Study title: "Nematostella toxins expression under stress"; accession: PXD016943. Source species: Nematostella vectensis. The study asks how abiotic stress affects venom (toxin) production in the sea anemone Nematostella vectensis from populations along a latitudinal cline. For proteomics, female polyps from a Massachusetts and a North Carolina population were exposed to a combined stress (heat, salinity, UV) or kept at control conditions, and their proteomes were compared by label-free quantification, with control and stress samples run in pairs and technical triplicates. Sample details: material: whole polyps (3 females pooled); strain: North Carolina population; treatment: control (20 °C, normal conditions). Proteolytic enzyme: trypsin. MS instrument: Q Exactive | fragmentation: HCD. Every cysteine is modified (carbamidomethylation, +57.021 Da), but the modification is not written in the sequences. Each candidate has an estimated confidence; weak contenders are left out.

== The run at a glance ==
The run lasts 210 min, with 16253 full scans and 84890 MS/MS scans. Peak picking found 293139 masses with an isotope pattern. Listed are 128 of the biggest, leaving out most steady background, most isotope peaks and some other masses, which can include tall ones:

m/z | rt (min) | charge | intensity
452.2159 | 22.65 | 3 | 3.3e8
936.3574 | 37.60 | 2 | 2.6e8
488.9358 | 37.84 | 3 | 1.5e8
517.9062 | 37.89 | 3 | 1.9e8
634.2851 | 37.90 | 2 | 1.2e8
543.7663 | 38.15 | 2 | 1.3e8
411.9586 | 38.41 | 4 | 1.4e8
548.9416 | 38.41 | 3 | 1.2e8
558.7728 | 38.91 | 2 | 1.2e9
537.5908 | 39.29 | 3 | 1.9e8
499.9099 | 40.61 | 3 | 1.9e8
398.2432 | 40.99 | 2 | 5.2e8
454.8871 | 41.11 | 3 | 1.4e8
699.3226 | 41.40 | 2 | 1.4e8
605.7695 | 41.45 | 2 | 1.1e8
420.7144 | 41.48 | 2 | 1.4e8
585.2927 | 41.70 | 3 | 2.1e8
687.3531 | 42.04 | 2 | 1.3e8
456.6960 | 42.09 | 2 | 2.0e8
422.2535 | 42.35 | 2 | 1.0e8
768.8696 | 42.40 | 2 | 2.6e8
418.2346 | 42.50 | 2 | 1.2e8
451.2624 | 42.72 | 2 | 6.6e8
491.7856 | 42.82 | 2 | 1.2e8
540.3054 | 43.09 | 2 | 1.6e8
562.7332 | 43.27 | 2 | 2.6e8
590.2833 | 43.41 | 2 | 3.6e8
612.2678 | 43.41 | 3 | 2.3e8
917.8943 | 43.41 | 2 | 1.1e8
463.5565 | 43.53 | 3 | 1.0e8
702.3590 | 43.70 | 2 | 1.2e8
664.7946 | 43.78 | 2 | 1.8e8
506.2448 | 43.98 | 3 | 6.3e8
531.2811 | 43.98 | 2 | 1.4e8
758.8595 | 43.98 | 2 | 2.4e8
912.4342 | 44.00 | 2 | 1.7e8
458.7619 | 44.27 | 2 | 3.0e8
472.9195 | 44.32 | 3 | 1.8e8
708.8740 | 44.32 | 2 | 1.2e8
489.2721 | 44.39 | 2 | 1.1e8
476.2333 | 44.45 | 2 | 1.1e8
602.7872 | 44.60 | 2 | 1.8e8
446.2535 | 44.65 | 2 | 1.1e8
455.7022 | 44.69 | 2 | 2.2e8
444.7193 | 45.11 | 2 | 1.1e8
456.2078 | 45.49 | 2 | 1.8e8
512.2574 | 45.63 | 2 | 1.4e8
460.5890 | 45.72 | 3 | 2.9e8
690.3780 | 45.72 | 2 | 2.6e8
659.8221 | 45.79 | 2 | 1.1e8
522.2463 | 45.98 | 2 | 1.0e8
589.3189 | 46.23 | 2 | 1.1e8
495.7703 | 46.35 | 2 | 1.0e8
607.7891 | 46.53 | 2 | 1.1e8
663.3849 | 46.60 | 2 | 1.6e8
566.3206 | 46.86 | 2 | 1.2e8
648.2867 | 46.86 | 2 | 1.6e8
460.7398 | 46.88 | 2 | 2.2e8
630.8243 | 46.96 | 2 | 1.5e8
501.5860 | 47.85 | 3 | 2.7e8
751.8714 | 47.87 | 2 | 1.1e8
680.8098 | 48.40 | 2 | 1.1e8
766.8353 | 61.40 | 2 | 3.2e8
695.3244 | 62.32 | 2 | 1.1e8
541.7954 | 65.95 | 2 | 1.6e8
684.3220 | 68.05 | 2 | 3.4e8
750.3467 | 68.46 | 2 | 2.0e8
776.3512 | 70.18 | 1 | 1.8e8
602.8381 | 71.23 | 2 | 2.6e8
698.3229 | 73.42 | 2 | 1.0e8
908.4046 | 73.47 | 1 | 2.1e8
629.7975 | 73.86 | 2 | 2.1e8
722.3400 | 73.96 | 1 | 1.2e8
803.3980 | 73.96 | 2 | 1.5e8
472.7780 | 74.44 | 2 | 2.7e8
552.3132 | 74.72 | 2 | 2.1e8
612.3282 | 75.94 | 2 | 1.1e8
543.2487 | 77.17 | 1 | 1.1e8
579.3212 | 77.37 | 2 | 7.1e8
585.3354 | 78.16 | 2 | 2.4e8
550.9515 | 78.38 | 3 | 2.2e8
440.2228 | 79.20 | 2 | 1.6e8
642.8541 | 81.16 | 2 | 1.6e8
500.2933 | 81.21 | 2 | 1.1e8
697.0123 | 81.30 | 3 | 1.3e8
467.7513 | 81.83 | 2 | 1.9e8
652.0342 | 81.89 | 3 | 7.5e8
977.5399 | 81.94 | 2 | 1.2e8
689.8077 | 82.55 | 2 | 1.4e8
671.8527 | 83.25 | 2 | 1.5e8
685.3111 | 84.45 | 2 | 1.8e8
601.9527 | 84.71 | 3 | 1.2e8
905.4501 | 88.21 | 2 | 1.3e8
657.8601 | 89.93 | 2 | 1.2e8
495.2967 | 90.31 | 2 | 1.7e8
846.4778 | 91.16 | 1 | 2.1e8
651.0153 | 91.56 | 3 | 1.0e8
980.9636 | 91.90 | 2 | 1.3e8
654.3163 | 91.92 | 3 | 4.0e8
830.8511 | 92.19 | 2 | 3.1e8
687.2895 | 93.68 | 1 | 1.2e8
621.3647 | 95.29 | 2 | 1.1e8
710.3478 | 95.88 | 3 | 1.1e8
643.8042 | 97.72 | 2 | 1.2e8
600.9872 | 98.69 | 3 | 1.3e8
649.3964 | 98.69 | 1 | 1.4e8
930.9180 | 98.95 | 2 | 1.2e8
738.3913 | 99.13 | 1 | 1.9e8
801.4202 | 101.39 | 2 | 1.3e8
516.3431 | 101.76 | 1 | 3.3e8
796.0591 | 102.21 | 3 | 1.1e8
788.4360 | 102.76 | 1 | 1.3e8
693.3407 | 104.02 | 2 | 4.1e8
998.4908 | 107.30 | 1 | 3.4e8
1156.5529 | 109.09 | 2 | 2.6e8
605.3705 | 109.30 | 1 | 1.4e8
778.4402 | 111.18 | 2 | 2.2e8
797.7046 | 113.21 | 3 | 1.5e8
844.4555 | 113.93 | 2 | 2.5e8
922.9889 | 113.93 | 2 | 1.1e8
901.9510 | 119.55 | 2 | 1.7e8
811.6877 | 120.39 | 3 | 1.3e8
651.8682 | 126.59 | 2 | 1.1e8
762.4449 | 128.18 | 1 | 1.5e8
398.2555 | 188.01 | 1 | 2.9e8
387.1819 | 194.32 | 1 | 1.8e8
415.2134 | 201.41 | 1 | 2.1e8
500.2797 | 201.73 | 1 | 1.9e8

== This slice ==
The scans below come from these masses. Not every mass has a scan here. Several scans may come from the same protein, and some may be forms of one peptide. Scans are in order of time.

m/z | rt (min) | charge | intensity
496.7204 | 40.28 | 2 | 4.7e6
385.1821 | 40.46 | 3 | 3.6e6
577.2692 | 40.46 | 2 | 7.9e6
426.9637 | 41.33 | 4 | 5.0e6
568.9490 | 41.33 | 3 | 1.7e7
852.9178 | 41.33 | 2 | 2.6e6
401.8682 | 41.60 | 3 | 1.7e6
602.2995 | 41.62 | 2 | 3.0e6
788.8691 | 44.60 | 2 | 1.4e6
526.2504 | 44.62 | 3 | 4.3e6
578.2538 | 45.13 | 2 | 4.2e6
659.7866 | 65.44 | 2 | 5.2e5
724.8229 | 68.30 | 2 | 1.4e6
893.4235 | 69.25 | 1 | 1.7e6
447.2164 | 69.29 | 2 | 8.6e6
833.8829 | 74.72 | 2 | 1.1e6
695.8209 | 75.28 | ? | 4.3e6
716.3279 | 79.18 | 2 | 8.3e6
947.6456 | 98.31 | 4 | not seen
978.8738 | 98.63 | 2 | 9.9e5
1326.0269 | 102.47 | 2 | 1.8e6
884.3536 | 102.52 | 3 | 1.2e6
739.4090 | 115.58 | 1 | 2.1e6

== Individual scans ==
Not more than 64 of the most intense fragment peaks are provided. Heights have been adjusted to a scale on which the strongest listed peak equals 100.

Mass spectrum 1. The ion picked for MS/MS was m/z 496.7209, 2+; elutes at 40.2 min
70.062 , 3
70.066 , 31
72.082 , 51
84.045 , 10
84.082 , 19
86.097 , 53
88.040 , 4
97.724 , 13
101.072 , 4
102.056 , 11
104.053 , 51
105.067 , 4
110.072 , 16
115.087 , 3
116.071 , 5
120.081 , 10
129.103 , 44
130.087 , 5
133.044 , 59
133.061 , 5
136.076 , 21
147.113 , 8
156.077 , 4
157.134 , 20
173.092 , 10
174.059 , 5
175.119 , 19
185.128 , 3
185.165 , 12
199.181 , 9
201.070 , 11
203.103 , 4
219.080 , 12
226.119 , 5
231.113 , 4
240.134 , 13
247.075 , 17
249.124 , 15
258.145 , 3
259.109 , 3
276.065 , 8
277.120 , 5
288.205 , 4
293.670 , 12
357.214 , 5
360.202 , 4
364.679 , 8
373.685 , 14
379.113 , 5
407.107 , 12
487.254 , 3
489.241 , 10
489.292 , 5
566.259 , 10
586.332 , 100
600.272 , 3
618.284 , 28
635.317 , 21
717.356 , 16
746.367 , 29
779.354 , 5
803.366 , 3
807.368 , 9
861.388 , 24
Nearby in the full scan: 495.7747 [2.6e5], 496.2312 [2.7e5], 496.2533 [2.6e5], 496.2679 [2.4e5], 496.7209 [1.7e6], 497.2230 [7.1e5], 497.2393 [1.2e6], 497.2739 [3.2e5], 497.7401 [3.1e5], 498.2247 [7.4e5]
Peptide matches:
1. MDCPSNLR | 95%
From: Chitin-binding type-2 domain-containing protein (NEMVEDRAFT_v1g180912, A7RQV4)
Fragment assignments:
70.066: P immonium
86.097: L/I immonium
88.040: D immonium
104.053: M immonium
133.044: C(cam) immonium
175.119: y1
219.080: a2
247.075: b2
276.065: int. DC
288.205: y2
293.670: y5(2+)
364.679: y6-H2O(2+)
373.685: y6(2+)
379.113: a3
407.107: b3
586.332: y5
746.367: y6
861.388: y7

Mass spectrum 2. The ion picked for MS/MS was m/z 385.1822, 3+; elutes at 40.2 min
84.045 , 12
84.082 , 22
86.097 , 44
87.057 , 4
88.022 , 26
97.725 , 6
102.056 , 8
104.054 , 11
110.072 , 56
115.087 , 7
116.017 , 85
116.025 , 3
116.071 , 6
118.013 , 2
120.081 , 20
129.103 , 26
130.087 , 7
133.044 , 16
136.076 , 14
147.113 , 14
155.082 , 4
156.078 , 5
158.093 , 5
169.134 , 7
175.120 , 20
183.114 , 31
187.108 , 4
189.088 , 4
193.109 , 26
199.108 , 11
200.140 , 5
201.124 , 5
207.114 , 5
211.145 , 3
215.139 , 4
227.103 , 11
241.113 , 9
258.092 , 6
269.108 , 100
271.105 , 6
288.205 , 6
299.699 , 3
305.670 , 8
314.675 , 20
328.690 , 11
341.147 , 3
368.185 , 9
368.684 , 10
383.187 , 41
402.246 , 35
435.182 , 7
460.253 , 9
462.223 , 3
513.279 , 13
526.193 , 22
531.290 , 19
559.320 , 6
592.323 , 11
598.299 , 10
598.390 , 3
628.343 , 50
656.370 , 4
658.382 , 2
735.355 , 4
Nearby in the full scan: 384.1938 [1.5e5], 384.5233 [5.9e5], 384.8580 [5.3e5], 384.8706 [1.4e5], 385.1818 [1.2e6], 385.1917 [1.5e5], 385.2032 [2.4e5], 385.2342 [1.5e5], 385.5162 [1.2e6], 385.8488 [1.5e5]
Peptide matches:
1. HMPCPENLR | 99%
From: Chitin-binding type-2 domain-containing protein (NEMVEDRAFT_v1g180912, A7RQV4)
Fragment assignments:
84.045: E-H2O immonium
86.097: L/I immonium
87.057: N immonium
102.056: E immonium
104.054: M immonium
110.072: H immonium
133.044: C(cam) immonium
158.093: y1-NH3
175.120: y1
199.108: int. PE-CO
227.103: int. PE
241.113: a2
258.092: int. PC
269.108: b2
288.205: y2
305.670: y5-H2O(2+)
314.675: y5(2+)
341.147: int. PEN
402.246: y3
513.279: y4-H2O
526.193: b4
531.290: y4
628.343: y5

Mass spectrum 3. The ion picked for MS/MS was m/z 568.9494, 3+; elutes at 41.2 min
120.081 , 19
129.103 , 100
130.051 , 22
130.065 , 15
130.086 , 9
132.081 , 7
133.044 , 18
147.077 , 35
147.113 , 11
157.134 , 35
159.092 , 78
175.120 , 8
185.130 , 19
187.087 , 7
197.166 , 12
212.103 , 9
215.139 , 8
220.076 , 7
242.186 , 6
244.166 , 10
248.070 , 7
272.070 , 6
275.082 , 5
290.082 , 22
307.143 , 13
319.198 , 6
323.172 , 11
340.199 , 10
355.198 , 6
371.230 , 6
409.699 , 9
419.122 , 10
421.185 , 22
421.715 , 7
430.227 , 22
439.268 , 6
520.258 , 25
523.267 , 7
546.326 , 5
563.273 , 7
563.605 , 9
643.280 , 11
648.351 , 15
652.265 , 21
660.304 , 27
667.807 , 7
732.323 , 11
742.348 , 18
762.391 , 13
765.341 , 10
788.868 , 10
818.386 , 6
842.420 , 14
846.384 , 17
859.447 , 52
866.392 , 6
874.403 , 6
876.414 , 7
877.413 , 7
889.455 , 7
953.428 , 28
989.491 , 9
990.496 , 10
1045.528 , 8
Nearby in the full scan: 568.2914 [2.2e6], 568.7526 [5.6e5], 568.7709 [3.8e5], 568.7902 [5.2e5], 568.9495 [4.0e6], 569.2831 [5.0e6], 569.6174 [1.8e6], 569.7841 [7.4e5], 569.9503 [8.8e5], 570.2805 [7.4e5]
Peptide matches:
1. KLECEWPNKVNCK | 99%
From: Chitin-binding type-2 domain-containing protein (NEMVEDRAFT_v1g180912, A7RQV4)
Fragment assignments:
129.103: y1-H2O
130.086: y1-NH3
133.044: C(cam) immonium
147.113: y1
159.092: W immonium
212.103: int. PN
242.186: b2
272.070: int. EC-H2O
275.082: int. NC
290.082: int. EC
307.143: y2
340.199: int. PNK
371.230: b3
419.122: int. ECE
421.185: y3
421.715: y7-NH3(2+)
430.227: y7(2+)
439.268: int. PNKV
520.258: y4
523.267: y8(2+)
563.273: prec-NH3(3+)
563.605: prec-NH3(3+) M+1
643.280: b5-NH3
648.351: y5
660.304: b5
667.807: y10(2+)
732.323: y11(2+)
762.391: y6
788.868: y12(2+)
818.386: a6
842.420: y7-NH3
846.384: b6
859.447: y7
1045.528: y8

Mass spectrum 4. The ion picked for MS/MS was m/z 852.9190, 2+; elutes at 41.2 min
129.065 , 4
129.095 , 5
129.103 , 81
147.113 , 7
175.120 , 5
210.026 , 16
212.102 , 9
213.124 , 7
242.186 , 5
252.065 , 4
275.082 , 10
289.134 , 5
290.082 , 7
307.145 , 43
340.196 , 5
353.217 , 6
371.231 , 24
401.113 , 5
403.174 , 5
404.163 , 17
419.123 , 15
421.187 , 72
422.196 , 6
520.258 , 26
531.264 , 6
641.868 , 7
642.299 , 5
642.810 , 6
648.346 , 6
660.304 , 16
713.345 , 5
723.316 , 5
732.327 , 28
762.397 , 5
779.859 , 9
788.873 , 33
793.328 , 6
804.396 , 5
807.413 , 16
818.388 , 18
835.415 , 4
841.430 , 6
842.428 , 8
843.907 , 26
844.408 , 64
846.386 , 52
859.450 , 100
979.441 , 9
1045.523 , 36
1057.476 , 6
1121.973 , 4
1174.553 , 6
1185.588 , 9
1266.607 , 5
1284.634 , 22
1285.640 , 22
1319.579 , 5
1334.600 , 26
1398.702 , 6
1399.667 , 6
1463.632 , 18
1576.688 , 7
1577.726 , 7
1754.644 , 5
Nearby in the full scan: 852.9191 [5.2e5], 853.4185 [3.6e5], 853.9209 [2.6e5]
The same neutral mass as scan 3, in a different charge state and at about the same time. Recurring here: that scan's y3, y4, y5, y6, y7, y8, y11(2+) and y12(2+).
Peptide matches:
1. KLECEWPNKVNCK | 99%
From: Chitin-binding type-2 domain-containing protein (NEMVEDRAFT_v1g180912, A7RQV4)
Fragment assignments:
129.103: y1-H2O
147.113: y1
212.102: int. PN
242.186: b2
275.082: int. NC
289.134: y2-H2O
290.082: int. EC
307.145: y2
353.217: b3-H2O
371.231: b3
401.113: int. ECE-H2O
403.174: y3-H2O
404.163: y3-NH3
419.123: int. ECE
421.187: y3
520.258: y4
531.264: b4
642.299: b5-H2O
648.346: y5
660.304: b5
713.345: int. PNKVNC
723.316: y11-H2O(2+)
732.327: y11(2+)
762.397: y6
779.859: b12(2+)
788.873: y12(2+)
818.388: a6
842.428: y7-NH3
843.907: prec-H2O(2+)
844.408: prec-NH3(2+)
846.386: b6
859.450: y7
1045.523: y8
1057.476: b8
1174.553: y9
1185.588: b9
1266.607: b10-H2O
1284.634: b10
1285.640: b10 M+1
1334.600: y10
1398.702: b11
1463.632: y11

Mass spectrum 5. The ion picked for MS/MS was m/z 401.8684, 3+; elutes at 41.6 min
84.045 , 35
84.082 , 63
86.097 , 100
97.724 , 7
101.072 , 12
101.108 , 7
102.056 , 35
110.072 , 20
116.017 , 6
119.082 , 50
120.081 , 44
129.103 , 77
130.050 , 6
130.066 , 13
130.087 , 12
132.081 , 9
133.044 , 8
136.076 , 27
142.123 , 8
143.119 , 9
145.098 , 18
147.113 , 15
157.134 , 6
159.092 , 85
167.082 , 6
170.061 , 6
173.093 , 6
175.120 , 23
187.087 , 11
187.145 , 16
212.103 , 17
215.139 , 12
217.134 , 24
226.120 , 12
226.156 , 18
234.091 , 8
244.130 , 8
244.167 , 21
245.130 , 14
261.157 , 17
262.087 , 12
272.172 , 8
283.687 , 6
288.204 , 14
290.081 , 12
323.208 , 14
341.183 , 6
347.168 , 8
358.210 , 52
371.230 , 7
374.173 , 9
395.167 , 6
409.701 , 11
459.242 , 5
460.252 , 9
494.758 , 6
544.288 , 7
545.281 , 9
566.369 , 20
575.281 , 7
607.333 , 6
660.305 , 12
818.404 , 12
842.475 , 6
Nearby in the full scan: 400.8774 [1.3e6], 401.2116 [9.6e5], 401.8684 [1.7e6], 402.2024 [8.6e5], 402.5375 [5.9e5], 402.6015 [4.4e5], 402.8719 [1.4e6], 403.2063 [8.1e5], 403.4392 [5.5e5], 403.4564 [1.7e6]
Relative to scan 4, the neutral mass is about 501.24 Da lighter. The peaks in common include scan 4's b3, b5 and y1. Shifted by that mass: that scan's y6 to 261.157 (y2 here), y7 to 358.210 (y3 here), y8 to 544.288 (y4 here).
Peptide matches:
1. KLECEWPNK | 99%
From: Chitin-binding type-2 domain-containing protein (NEMVEDRAFT_v1g180912, A7RQV4)
Fragment assignments:
84.045: E-H2O immonium
84.082: K-NH3 immonium
86.097: L/I immonium
101.108: a1
102.056: E immonium
129.103: y1-H2O
130.087: y1-NH3
133.044: C(cam) immonium
147.113: y1
159.092: W immonium
244.130: y2-NH3
261.157: y2
341.183: y3-NH3
358.210: y3
371.230: b3
544.288: y4
660.305: b5

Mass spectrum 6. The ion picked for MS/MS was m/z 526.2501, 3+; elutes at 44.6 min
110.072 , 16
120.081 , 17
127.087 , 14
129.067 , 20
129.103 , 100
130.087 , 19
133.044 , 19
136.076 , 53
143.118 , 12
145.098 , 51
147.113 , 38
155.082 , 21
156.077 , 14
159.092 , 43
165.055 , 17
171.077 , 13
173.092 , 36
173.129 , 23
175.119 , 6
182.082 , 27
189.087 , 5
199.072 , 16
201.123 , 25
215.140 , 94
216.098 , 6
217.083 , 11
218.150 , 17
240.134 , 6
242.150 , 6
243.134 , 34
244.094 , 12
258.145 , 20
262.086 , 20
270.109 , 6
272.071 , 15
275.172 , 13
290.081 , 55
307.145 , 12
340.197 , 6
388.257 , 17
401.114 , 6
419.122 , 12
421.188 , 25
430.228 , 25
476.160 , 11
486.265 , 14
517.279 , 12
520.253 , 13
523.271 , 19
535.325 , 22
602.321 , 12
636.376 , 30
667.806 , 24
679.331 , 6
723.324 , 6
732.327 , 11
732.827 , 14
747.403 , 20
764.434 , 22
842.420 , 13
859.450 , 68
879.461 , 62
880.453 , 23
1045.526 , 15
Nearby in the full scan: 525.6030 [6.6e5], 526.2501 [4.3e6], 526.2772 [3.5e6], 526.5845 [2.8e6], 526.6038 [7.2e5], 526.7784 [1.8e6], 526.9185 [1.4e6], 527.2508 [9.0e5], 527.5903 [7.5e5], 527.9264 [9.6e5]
Compared with scan 4, this peptide measures about 128.09 Da lighter. Recurring here: that scan's y1, y2, y3, y4, y7, y8 and y11(2+). Moved by the same mass: that scan's b3 to 243.134 (b2 here).
Peptide matches:
1. LECEWPNKVNCK | 99%
From: Chitin-binding type-2 domain-containing protein (NEMVEDRAFT_v1g180912, A7RQV4)
Fragment assignments:
129.103: y1-H2O
130.087: y1-NH3
133.044: C(cam) immonium
147.113: y1
159.092: W immonium
215.140: a2
243.134: b2
307.145: y2
340.197: int. PNK
401.114: int. ECE-H2O
419.122: int. ECE
421.188: y3
430.228: y7(2+)
476.160: int. CEW
520.253: y4
523.271: y8(2+)
667.806: y10(2+)
723.324: y11-H2O(2+)
732.327: y11(2+)
732.827: y11(2+) M+1
842.420: y7-NH3
859.450: y7
1045.526: y8

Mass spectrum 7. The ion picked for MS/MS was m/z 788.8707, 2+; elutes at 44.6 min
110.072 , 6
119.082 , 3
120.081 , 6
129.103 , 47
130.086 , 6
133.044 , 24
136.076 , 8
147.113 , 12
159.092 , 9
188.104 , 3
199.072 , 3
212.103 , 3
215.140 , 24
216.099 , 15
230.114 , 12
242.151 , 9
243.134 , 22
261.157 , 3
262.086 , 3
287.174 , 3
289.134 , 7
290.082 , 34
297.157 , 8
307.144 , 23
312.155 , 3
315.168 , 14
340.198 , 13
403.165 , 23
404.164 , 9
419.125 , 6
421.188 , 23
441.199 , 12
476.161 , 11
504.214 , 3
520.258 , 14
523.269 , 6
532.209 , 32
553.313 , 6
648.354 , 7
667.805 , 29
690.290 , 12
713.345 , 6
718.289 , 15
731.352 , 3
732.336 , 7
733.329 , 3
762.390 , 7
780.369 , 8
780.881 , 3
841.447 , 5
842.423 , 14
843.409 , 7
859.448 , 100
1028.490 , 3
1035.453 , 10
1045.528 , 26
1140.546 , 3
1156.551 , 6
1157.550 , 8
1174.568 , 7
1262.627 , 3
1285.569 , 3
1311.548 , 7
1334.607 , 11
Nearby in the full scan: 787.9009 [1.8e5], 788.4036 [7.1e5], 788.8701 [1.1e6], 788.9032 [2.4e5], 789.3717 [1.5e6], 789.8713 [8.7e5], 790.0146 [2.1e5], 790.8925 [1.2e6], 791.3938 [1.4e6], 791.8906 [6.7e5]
The same neutral mass as scan 6, at another charge and at about the same time. The peaks in common include scan 6's y1, y2, y3, y4, y7, y8, y8(2+) and y10(2+).
Peptide matches:
1. LECEWPNKVNCK | 99%
From: Chitin-binding type-2 domain-containing protein (NEMVEDRAFT_v1g180912, A7RQV4)
Fragment assignments:
129.103: y1-H2O
130.086: y1-NH3
133.044: C(cam) immonium
147.113: y1
159.092: W immonium
212.103: int. PN
215.140: a2
243.134: b2
262.086: int. EC-CO
289.134: y2-H2O
290.082: int. EC
307.144: y2
340.198: int. PNK
403.165: b3
404.164: y3-NH3
419.125: int. ECE
421.188: y3
476.161: int. CEW
504.214: a4
520.258: y4
523.269: y8(2+)
532.209: b4
553.313: int. PNKVN
648.354: y5
667.805: y10(2+)
690.290: a5
713.345: int. PNKVNC
718.289: b5
762.390: y6
842.423: y7-NH3
859.448: y7
1045.528: y8
1156.551: b9
1157.550: y9-NH3
1174.568: y9
1334.607: y10

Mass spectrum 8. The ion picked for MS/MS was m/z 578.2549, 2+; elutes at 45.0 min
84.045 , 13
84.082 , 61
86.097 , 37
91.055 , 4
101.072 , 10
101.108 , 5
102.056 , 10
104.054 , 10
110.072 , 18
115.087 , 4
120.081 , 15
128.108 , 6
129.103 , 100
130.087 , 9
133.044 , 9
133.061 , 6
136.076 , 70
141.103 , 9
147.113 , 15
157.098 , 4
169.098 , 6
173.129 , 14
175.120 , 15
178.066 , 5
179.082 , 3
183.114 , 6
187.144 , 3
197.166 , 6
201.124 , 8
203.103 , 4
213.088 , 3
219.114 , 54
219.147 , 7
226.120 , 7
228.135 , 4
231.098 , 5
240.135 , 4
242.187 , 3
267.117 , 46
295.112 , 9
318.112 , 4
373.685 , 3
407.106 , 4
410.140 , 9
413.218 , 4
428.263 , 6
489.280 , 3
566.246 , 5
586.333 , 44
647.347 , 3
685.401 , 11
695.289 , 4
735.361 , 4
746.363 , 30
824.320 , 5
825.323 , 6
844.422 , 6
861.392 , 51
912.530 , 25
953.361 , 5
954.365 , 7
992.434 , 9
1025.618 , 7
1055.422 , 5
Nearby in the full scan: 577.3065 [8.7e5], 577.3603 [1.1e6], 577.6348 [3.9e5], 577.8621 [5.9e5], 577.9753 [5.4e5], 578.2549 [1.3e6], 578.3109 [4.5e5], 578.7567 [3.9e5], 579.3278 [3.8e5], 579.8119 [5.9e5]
Against scan 1, the neutral mass is about 163.07 Da heavier. Recurring here: scan 1's y1, y5, y6, y6(2+) and y7. Shifted by that mass: scan 1's b2 to 410.140 (b3 here).
Peptide matches:
1. YMDCPSNLR | 99%
From: Chitin-binding type-2 domain-containing protein (NEMVEDRAFT_v1g180912, A7RQV4)
Fragment assignments:
86.097: L/I immonium
104.054: M immonium
133.044: C(cam) immonium
136.076: Y immonium
175.120: y1
267.117: a2
295.112: b2
373.685: y6(2+)
407.106: int. MDC
410.140: b3
489.280: y4
586.333: y5
746.363: y6
861.392: y7
992.434: y8

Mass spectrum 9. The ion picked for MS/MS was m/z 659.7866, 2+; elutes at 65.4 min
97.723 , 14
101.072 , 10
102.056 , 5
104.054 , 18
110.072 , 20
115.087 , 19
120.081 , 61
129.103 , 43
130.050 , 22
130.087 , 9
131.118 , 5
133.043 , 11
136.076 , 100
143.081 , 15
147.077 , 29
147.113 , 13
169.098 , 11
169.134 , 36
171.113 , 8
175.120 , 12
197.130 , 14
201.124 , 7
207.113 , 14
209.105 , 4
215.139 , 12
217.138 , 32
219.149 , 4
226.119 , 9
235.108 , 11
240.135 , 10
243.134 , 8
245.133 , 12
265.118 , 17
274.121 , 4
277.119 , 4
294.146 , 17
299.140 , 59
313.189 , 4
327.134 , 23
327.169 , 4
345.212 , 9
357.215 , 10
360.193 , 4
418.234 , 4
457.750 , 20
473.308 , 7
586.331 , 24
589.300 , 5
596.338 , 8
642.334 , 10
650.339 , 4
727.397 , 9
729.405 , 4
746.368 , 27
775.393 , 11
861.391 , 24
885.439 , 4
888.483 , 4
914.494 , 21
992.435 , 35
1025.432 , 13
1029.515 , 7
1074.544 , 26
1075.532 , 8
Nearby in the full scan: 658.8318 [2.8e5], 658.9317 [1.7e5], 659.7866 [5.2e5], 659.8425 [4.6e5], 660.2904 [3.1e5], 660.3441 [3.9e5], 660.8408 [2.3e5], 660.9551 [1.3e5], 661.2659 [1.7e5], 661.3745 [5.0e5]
Relative to scan 8, the neutral mass is about 163.06 Da heavier. Recurring here: scan 8's y1, y5, y6, y7 and y8.
Peptide matches:
1. YYMDCPSNLR | 99%
From: Chitin-binding type-2 domain-containing protein (NEMVEDRAFT_v1g180912, A7RQV4)
Fragment assignments:
104.054: M immonium
133.043: C(cam) immonium
136.076: Y immonium
175.120: y1
299.140: a2
327.134: b2
586.331: y5
746.368: y6
861.391: y7
992.435: y8

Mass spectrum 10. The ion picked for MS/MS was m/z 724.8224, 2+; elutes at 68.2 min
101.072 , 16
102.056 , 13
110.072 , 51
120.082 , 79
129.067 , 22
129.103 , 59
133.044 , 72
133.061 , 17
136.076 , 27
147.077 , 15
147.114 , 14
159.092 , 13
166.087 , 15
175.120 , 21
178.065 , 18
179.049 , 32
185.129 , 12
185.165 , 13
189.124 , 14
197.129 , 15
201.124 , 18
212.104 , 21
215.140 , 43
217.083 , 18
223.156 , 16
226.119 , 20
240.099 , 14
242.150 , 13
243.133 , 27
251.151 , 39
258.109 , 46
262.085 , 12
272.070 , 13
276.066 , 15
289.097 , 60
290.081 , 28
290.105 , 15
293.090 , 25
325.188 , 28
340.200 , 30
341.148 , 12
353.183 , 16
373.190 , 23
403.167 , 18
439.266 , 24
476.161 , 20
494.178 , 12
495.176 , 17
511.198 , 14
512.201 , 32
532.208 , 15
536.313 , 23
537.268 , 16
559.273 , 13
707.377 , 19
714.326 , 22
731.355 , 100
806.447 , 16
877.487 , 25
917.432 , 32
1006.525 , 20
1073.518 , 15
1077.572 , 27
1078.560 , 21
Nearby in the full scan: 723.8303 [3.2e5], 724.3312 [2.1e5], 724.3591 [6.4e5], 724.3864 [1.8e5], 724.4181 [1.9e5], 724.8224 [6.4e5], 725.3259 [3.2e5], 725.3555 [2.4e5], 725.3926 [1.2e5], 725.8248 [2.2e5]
Compared with scan 7, this peptide measures about 128.10 Da lighter. Shared peaks include scan 7's b2, b3 and b4. Moved by the same mass: that scan's y2 to 179.049 (y1 here), y3 to 293.090 (y2 here), y7 to 731.355 (y6 here), y8 to 917.432 (y7 here).
Peptide matches:
1. LECEWPNKVNC | 99%
From: Chitin-binding type-2 domain-containing protein (NEMVEDRAFT_v1g180912, A7RQV4)
Fragment assignments:
102.056: E immonium
133.044: C(cam) immonium
159.092: W immonium
179.049: y1
215.140: a2
243.133: b2
276.066: y2-NH3
293.090: y2
340.200: int. PNK
403.167: b3
439.266: int. PNKV
476.161: int. CEW
532.208: b4
714.326: y6-NH3
731.355: y6
917.432: y7

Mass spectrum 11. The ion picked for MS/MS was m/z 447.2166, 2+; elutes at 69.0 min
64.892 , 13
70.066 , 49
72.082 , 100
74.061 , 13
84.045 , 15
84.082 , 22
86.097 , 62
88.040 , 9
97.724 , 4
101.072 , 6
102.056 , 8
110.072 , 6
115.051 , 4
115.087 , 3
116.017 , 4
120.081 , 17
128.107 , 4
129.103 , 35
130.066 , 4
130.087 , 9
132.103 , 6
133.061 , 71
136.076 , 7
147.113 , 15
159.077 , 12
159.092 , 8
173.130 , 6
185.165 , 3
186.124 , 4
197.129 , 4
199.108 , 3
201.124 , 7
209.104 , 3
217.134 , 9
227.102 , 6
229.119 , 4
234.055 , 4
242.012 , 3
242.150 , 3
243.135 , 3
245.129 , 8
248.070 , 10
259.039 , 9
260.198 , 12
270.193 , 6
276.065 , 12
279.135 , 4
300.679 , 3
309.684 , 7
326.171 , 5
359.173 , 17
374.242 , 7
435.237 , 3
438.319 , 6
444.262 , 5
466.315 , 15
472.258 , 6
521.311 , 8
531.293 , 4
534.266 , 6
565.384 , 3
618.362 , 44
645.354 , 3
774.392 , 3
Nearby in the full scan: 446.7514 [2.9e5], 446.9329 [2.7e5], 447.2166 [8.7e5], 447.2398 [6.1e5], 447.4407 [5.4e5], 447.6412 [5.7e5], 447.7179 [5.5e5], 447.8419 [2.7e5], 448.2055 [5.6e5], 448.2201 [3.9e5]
Peptide matches:
1. DCPFNLK | 98%
From: Chitin-binding type-2 domain-containing protein (NEMVEDRAFT_v1g180912, A7RQV4)
Fragment assignments:
70.066: P immonium
84.082: K-NH3 immonium
86.097: L/I immonium
88.040: a1
120.081: F immonium
129.103: y1-H2O
130.087: y1-NH3
147.113: y1
248.070: a2
260.198: y2
276.065: b2
309.684: y5(2+)
359.173: int. PFN
374.242: y3
472.258: int. PFNL
521.311: y4
618.362: y5

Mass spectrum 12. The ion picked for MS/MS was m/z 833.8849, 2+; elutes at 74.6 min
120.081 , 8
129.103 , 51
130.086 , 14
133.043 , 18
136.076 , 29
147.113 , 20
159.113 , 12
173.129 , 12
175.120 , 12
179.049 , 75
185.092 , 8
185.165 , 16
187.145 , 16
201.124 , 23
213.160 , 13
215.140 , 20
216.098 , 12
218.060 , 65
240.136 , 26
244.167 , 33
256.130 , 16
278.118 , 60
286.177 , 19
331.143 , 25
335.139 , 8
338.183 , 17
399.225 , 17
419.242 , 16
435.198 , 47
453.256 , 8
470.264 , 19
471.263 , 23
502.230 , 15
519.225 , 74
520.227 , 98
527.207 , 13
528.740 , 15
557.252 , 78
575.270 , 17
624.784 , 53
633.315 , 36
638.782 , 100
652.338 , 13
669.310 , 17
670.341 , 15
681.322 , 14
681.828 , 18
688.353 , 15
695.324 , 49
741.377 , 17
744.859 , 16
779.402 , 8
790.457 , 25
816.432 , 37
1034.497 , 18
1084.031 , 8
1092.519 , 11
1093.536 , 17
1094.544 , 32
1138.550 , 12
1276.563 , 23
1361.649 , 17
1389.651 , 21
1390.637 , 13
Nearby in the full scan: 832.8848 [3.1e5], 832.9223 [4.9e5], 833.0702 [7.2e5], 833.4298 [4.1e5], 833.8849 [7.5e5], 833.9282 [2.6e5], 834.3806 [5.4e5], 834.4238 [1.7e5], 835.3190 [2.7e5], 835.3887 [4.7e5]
Peptide matches:
1. YRDPHNCLGYIVC | 99%
From: Chitin-binding type-2 domain-containing protein (NEMVEDRAFT_v1g180912, A7RQV4)
Fragment assignments:
133.043: C(cam) immonium
136.076: Y immonium
179.049: y1
278.118: y2
331.143: int. CLG
435.198: b3
520.227: b8-NH3(2+)
528.740: b8(2+)
557.252: b9(2+)
638.782: b10(2+)
669.310: b5
695.324: b11(2+)
744.859: b12(2+)
1276.563: b10
1361.649: a11
1389.651: b11

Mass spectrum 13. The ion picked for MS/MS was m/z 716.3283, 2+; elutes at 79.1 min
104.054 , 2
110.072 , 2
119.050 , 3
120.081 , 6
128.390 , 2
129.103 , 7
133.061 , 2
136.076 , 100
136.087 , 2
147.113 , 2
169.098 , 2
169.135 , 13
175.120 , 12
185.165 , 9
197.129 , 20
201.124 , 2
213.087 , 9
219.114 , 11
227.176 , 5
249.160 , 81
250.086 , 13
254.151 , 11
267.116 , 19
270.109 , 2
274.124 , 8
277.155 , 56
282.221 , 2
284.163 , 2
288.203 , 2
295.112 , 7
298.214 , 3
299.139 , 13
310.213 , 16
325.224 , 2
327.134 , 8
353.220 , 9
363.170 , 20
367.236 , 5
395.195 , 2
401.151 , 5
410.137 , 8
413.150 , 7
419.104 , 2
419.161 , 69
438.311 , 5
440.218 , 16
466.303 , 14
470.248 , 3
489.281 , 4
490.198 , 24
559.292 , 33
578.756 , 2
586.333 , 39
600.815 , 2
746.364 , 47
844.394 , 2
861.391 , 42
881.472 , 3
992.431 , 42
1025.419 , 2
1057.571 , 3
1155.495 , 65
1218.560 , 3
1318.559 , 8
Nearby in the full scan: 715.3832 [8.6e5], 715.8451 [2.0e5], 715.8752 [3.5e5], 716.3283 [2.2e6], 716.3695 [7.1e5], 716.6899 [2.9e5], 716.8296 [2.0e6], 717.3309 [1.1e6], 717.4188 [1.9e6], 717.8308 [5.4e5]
Compared with scan 9, this peptide measures about 113.08 Da heavier. The peaks in common include that scan's y1, y5, y6, y7 and y8. Shifted by that mass: that scan's b2 to 440.218 (b3 here).
Peptide matches:
1. IYYMDCPSNLR | 99%
From: Chitin-binding type-2 domain-containing protein (NEMVEDRAFT_v1g180912, A7RQV4)
Fragment assignments:
104.054: M immonium
136.076: Y immonium
175.120: y1
249.160: a2
267.116: int. YM-CO
277.155: b2
288.203: y2
295.112: int. YM
299.139: int. YY-CO
327.134: int. YY
410.137: int. YMD
440.218: b3
489.281: y4
586.333: y5
746.364: y6
861.391: y7
992.431: y8
1155.495: y9
1318.559: y10

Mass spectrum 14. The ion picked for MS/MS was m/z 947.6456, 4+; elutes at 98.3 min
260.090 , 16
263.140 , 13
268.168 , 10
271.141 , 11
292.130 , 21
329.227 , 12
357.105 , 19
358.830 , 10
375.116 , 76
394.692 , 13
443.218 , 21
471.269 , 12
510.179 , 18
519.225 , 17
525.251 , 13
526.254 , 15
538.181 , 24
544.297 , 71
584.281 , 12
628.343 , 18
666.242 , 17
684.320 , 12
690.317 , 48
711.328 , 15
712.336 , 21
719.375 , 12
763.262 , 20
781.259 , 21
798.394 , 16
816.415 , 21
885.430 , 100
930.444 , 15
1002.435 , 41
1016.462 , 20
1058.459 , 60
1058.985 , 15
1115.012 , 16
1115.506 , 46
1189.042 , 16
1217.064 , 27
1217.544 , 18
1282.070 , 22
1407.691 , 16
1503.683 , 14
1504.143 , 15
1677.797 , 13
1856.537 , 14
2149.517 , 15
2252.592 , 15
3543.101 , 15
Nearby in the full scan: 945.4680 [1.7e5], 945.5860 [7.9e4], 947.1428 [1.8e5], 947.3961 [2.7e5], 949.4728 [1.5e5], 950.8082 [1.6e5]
Peptide matches:
1. SDGDYQDPDACEGFISCSN(+0.98)HITYHMPCPENLR selected as M+1 | 50%
2. SDGDYQDPDACEGFISCSNHITYHMPCPENLR selected as M+2 | 40%
A deamidated peptide is hard to tell from a heavier isotope of the unmodified one.
From: Chitin-binding type-2 domain-containing protein (NEMVEDRAFT_v1g180912, A7RQV4)
Fragment assignments under the best match:
260.090: b3
292.130: int. YQ
357.105: b4-H2O
375.116: b4
394.692: y6(2+)
443.218: y7(2+)
538.181: b5
628.343: y5
666.242: b6
763.262: b7-H2O
781.259: b7
885.430: y7
1016.462: y8
1115.506: y18(2+)
1189.042: y19(2+)
1217.544: y20(2+)
1282.070: y21(2+)

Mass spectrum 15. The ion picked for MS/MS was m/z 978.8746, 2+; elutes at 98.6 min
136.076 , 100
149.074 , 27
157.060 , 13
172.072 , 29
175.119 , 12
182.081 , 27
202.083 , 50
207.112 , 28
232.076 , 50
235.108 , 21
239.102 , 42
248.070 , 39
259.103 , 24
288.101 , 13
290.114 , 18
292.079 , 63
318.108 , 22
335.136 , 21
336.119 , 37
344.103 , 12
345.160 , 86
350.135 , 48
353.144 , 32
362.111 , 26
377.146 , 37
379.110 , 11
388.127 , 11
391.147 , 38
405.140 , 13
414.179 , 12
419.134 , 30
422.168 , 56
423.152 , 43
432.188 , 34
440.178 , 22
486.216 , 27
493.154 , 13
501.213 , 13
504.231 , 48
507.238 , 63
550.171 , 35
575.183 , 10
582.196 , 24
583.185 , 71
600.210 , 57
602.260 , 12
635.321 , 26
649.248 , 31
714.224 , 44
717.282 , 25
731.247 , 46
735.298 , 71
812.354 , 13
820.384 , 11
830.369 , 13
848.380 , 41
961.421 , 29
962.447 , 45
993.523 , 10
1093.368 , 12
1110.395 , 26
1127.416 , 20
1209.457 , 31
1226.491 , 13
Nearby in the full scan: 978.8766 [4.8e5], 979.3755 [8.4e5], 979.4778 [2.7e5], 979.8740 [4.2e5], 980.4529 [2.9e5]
Peptide matches:
1. YADANNCNGFVMCSNGY | 99%
From: Chitin-binding type-2 domain-containing protein (NEMVEDRAFT_v1g180912, A7RQV4)
Fragment assignments:
136.076: Y immonium
172.072: int. NG
182.081: y1
202.083: int. SN
207.112: a2
235.108: b2
239.102: y2
248.070: int. CS
259.103: int. SNG
292.079: int. MC
335.136: y3-H2O
336.119: y3-NH3
344.103: int. CSN-H2O
350.135: b3
353.144: y3
362.111: int. CSN
379.110: int. MCS
391.147: int. VMC
419.134: int. CSNG
422.168: y4-H2O
423.152: y4-NH3
440.178: y4
493.154: int. MCSN
582.196: y5-H2O
583.185: y5-NH3
600.210: y5
649.248: b6
714.224: y6-NH3
731.247: y6
1110.395: b10-NH3
1127.416: b10
1209.457: b11-NH3
1226.491: b11

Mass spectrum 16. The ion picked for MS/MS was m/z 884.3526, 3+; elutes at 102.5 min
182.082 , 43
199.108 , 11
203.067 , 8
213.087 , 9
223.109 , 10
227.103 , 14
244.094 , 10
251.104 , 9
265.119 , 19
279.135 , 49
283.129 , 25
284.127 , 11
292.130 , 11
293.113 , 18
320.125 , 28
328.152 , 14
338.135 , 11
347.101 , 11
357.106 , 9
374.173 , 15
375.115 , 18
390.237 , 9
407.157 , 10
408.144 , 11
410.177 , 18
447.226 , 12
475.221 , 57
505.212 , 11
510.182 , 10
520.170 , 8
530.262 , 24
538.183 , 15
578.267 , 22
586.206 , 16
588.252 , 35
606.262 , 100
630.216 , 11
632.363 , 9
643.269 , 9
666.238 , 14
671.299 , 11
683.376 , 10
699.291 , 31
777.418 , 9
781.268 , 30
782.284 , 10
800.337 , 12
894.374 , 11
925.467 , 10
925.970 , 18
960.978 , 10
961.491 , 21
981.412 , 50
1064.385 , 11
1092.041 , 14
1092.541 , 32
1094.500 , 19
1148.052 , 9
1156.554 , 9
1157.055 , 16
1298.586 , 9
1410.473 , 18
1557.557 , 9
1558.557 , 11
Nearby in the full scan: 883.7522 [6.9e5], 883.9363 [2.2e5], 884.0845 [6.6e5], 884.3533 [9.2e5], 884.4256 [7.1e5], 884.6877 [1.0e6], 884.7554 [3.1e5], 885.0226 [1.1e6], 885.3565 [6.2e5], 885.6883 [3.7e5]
Peptide matches:
1. SDGDYQDPDACEGFISCSNHITY | 99%
From: Chitin-binding type-2 domain-containing protein (NEMVEDRAFT_v1g180912, A7RQV4)
Fragment assignments:
182.082: y1
203.067: b2
265.119: y2-H2O
283.129: y2
284.127: int. PDA
347.101: int. DAC
357.106: b4-H2O
375.115: b4
407.157: int. DYQ
447.226: int. EGFI
510.182: a5
520.170: b5-H2O
538.183: b5
666.238: b6
781.268: b7
894.374: y7
981.412: y8
1064.385: b10
1094.500: y9
1298.586: y11
1410.473: b13
1557.557: b14
1558.557: b14 M+1

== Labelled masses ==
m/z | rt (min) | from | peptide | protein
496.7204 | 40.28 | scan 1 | MDCPSNLR | Chitin-binding type-2 domain-containing protein (A7RQV4)
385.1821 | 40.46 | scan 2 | HMPCPENLR | Chitin-binding type-2 domain-containing protein (A7RQV4)
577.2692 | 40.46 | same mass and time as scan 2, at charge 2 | HMPCPENLR | Chitin-binding type-2 domain-containing protein (A7RQV4)
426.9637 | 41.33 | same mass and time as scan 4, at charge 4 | KLECEWPNKVNCK | Chitin-binding type-2 domain-containing protein (A7RQV4)
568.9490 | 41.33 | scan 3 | KLECEWPNKVNCK | Chitin-binding type-2 domain-containing protein (A7RQV4)
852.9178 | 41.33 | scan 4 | KLECEWPNKVNCK | Chitin-binding type-2 domain-containing protein (A7RQV4)
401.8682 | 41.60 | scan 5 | KLECEWPNK | Chitin-binding type-2 domain-containing protein (A7RQV4)
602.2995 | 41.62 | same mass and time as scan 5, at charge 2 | KLECEWPNK | Chitin-binding type-2 domain-containing protein (A7RQV4)
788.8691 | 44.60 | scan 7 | LECEWPNKVNCK | Chitin-binding type-2 domain-containing protein (A7RQV4)
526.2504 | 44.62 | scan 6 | LECEWPNKVNCK | Chitin-binding type-2 domain-containing protein (A7RQV4)
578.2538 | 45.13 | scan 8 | YMDCPSNLR | Chitin-binding type-2 domain-containing protein (A7RQV4)
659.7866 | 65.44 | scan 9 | YYMDCPSNLR | Chitin-binding type-2 domain-containing protein (A7RQV4)
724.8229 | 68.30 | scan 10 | LECEWPNKVNC | Chitin-binding type-2 domain-containing protein (A7RQV4)
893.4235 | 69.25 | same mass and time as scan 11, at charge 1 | DCPFNLK | Chitin-binding type-2 domain-containing protein (A7RQV4)
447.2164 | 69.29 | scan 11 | DCPFNLK | Chitin-binding type-2 domain-containing protein (A7RQV4)
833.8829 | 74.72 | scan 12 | YRDPHNCLGYIVC | Chitin-binding type-2 domain-containing protein (A7RQV4)
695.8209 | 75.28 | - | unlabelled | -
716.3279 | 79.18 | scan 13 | IYYMDCPSNLR | Chitin-binding type-2 domain-containing protein (A7RQV4)
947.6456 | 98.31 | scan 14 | SDGDYQDPDACEGFISCSN(+0.98)HITYHMPCPENLR selected as M+1 (uncertain) | Chitin-binding type-2 domain-containing protein (A7RQV4)
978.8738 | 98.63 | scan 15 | YADANNCNGFVMCSNGY | Chitin-binding type-2 domain-containing protein (A7RQV4)
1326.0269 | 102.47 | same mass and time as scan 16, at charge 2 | SDGDYQDPDACEGFISCSNHITY | Chitin-binding type-2 domain-containing protein (A7RQV4)
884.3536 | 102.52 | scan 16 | SDGDYQDPDACEGFISCSNHITY | Chitin-binding type-2 domain-containing protein (A7RQV4)
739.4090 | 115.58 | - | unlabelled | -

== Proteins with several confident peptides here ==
- Scans 1, 2, 3, 4, 5, 6, 7, 8, 9, 10, 11, 12, 13, 14, 15 and 16: 14 peptides of Chitin-binding type-2 domain-containing protein (NEMVEDRAFT_v1g180912, A7RQV4). These scans cover residues 170-201, 249-276, 349-355, 360-372 and 402-414 of its 508 residues.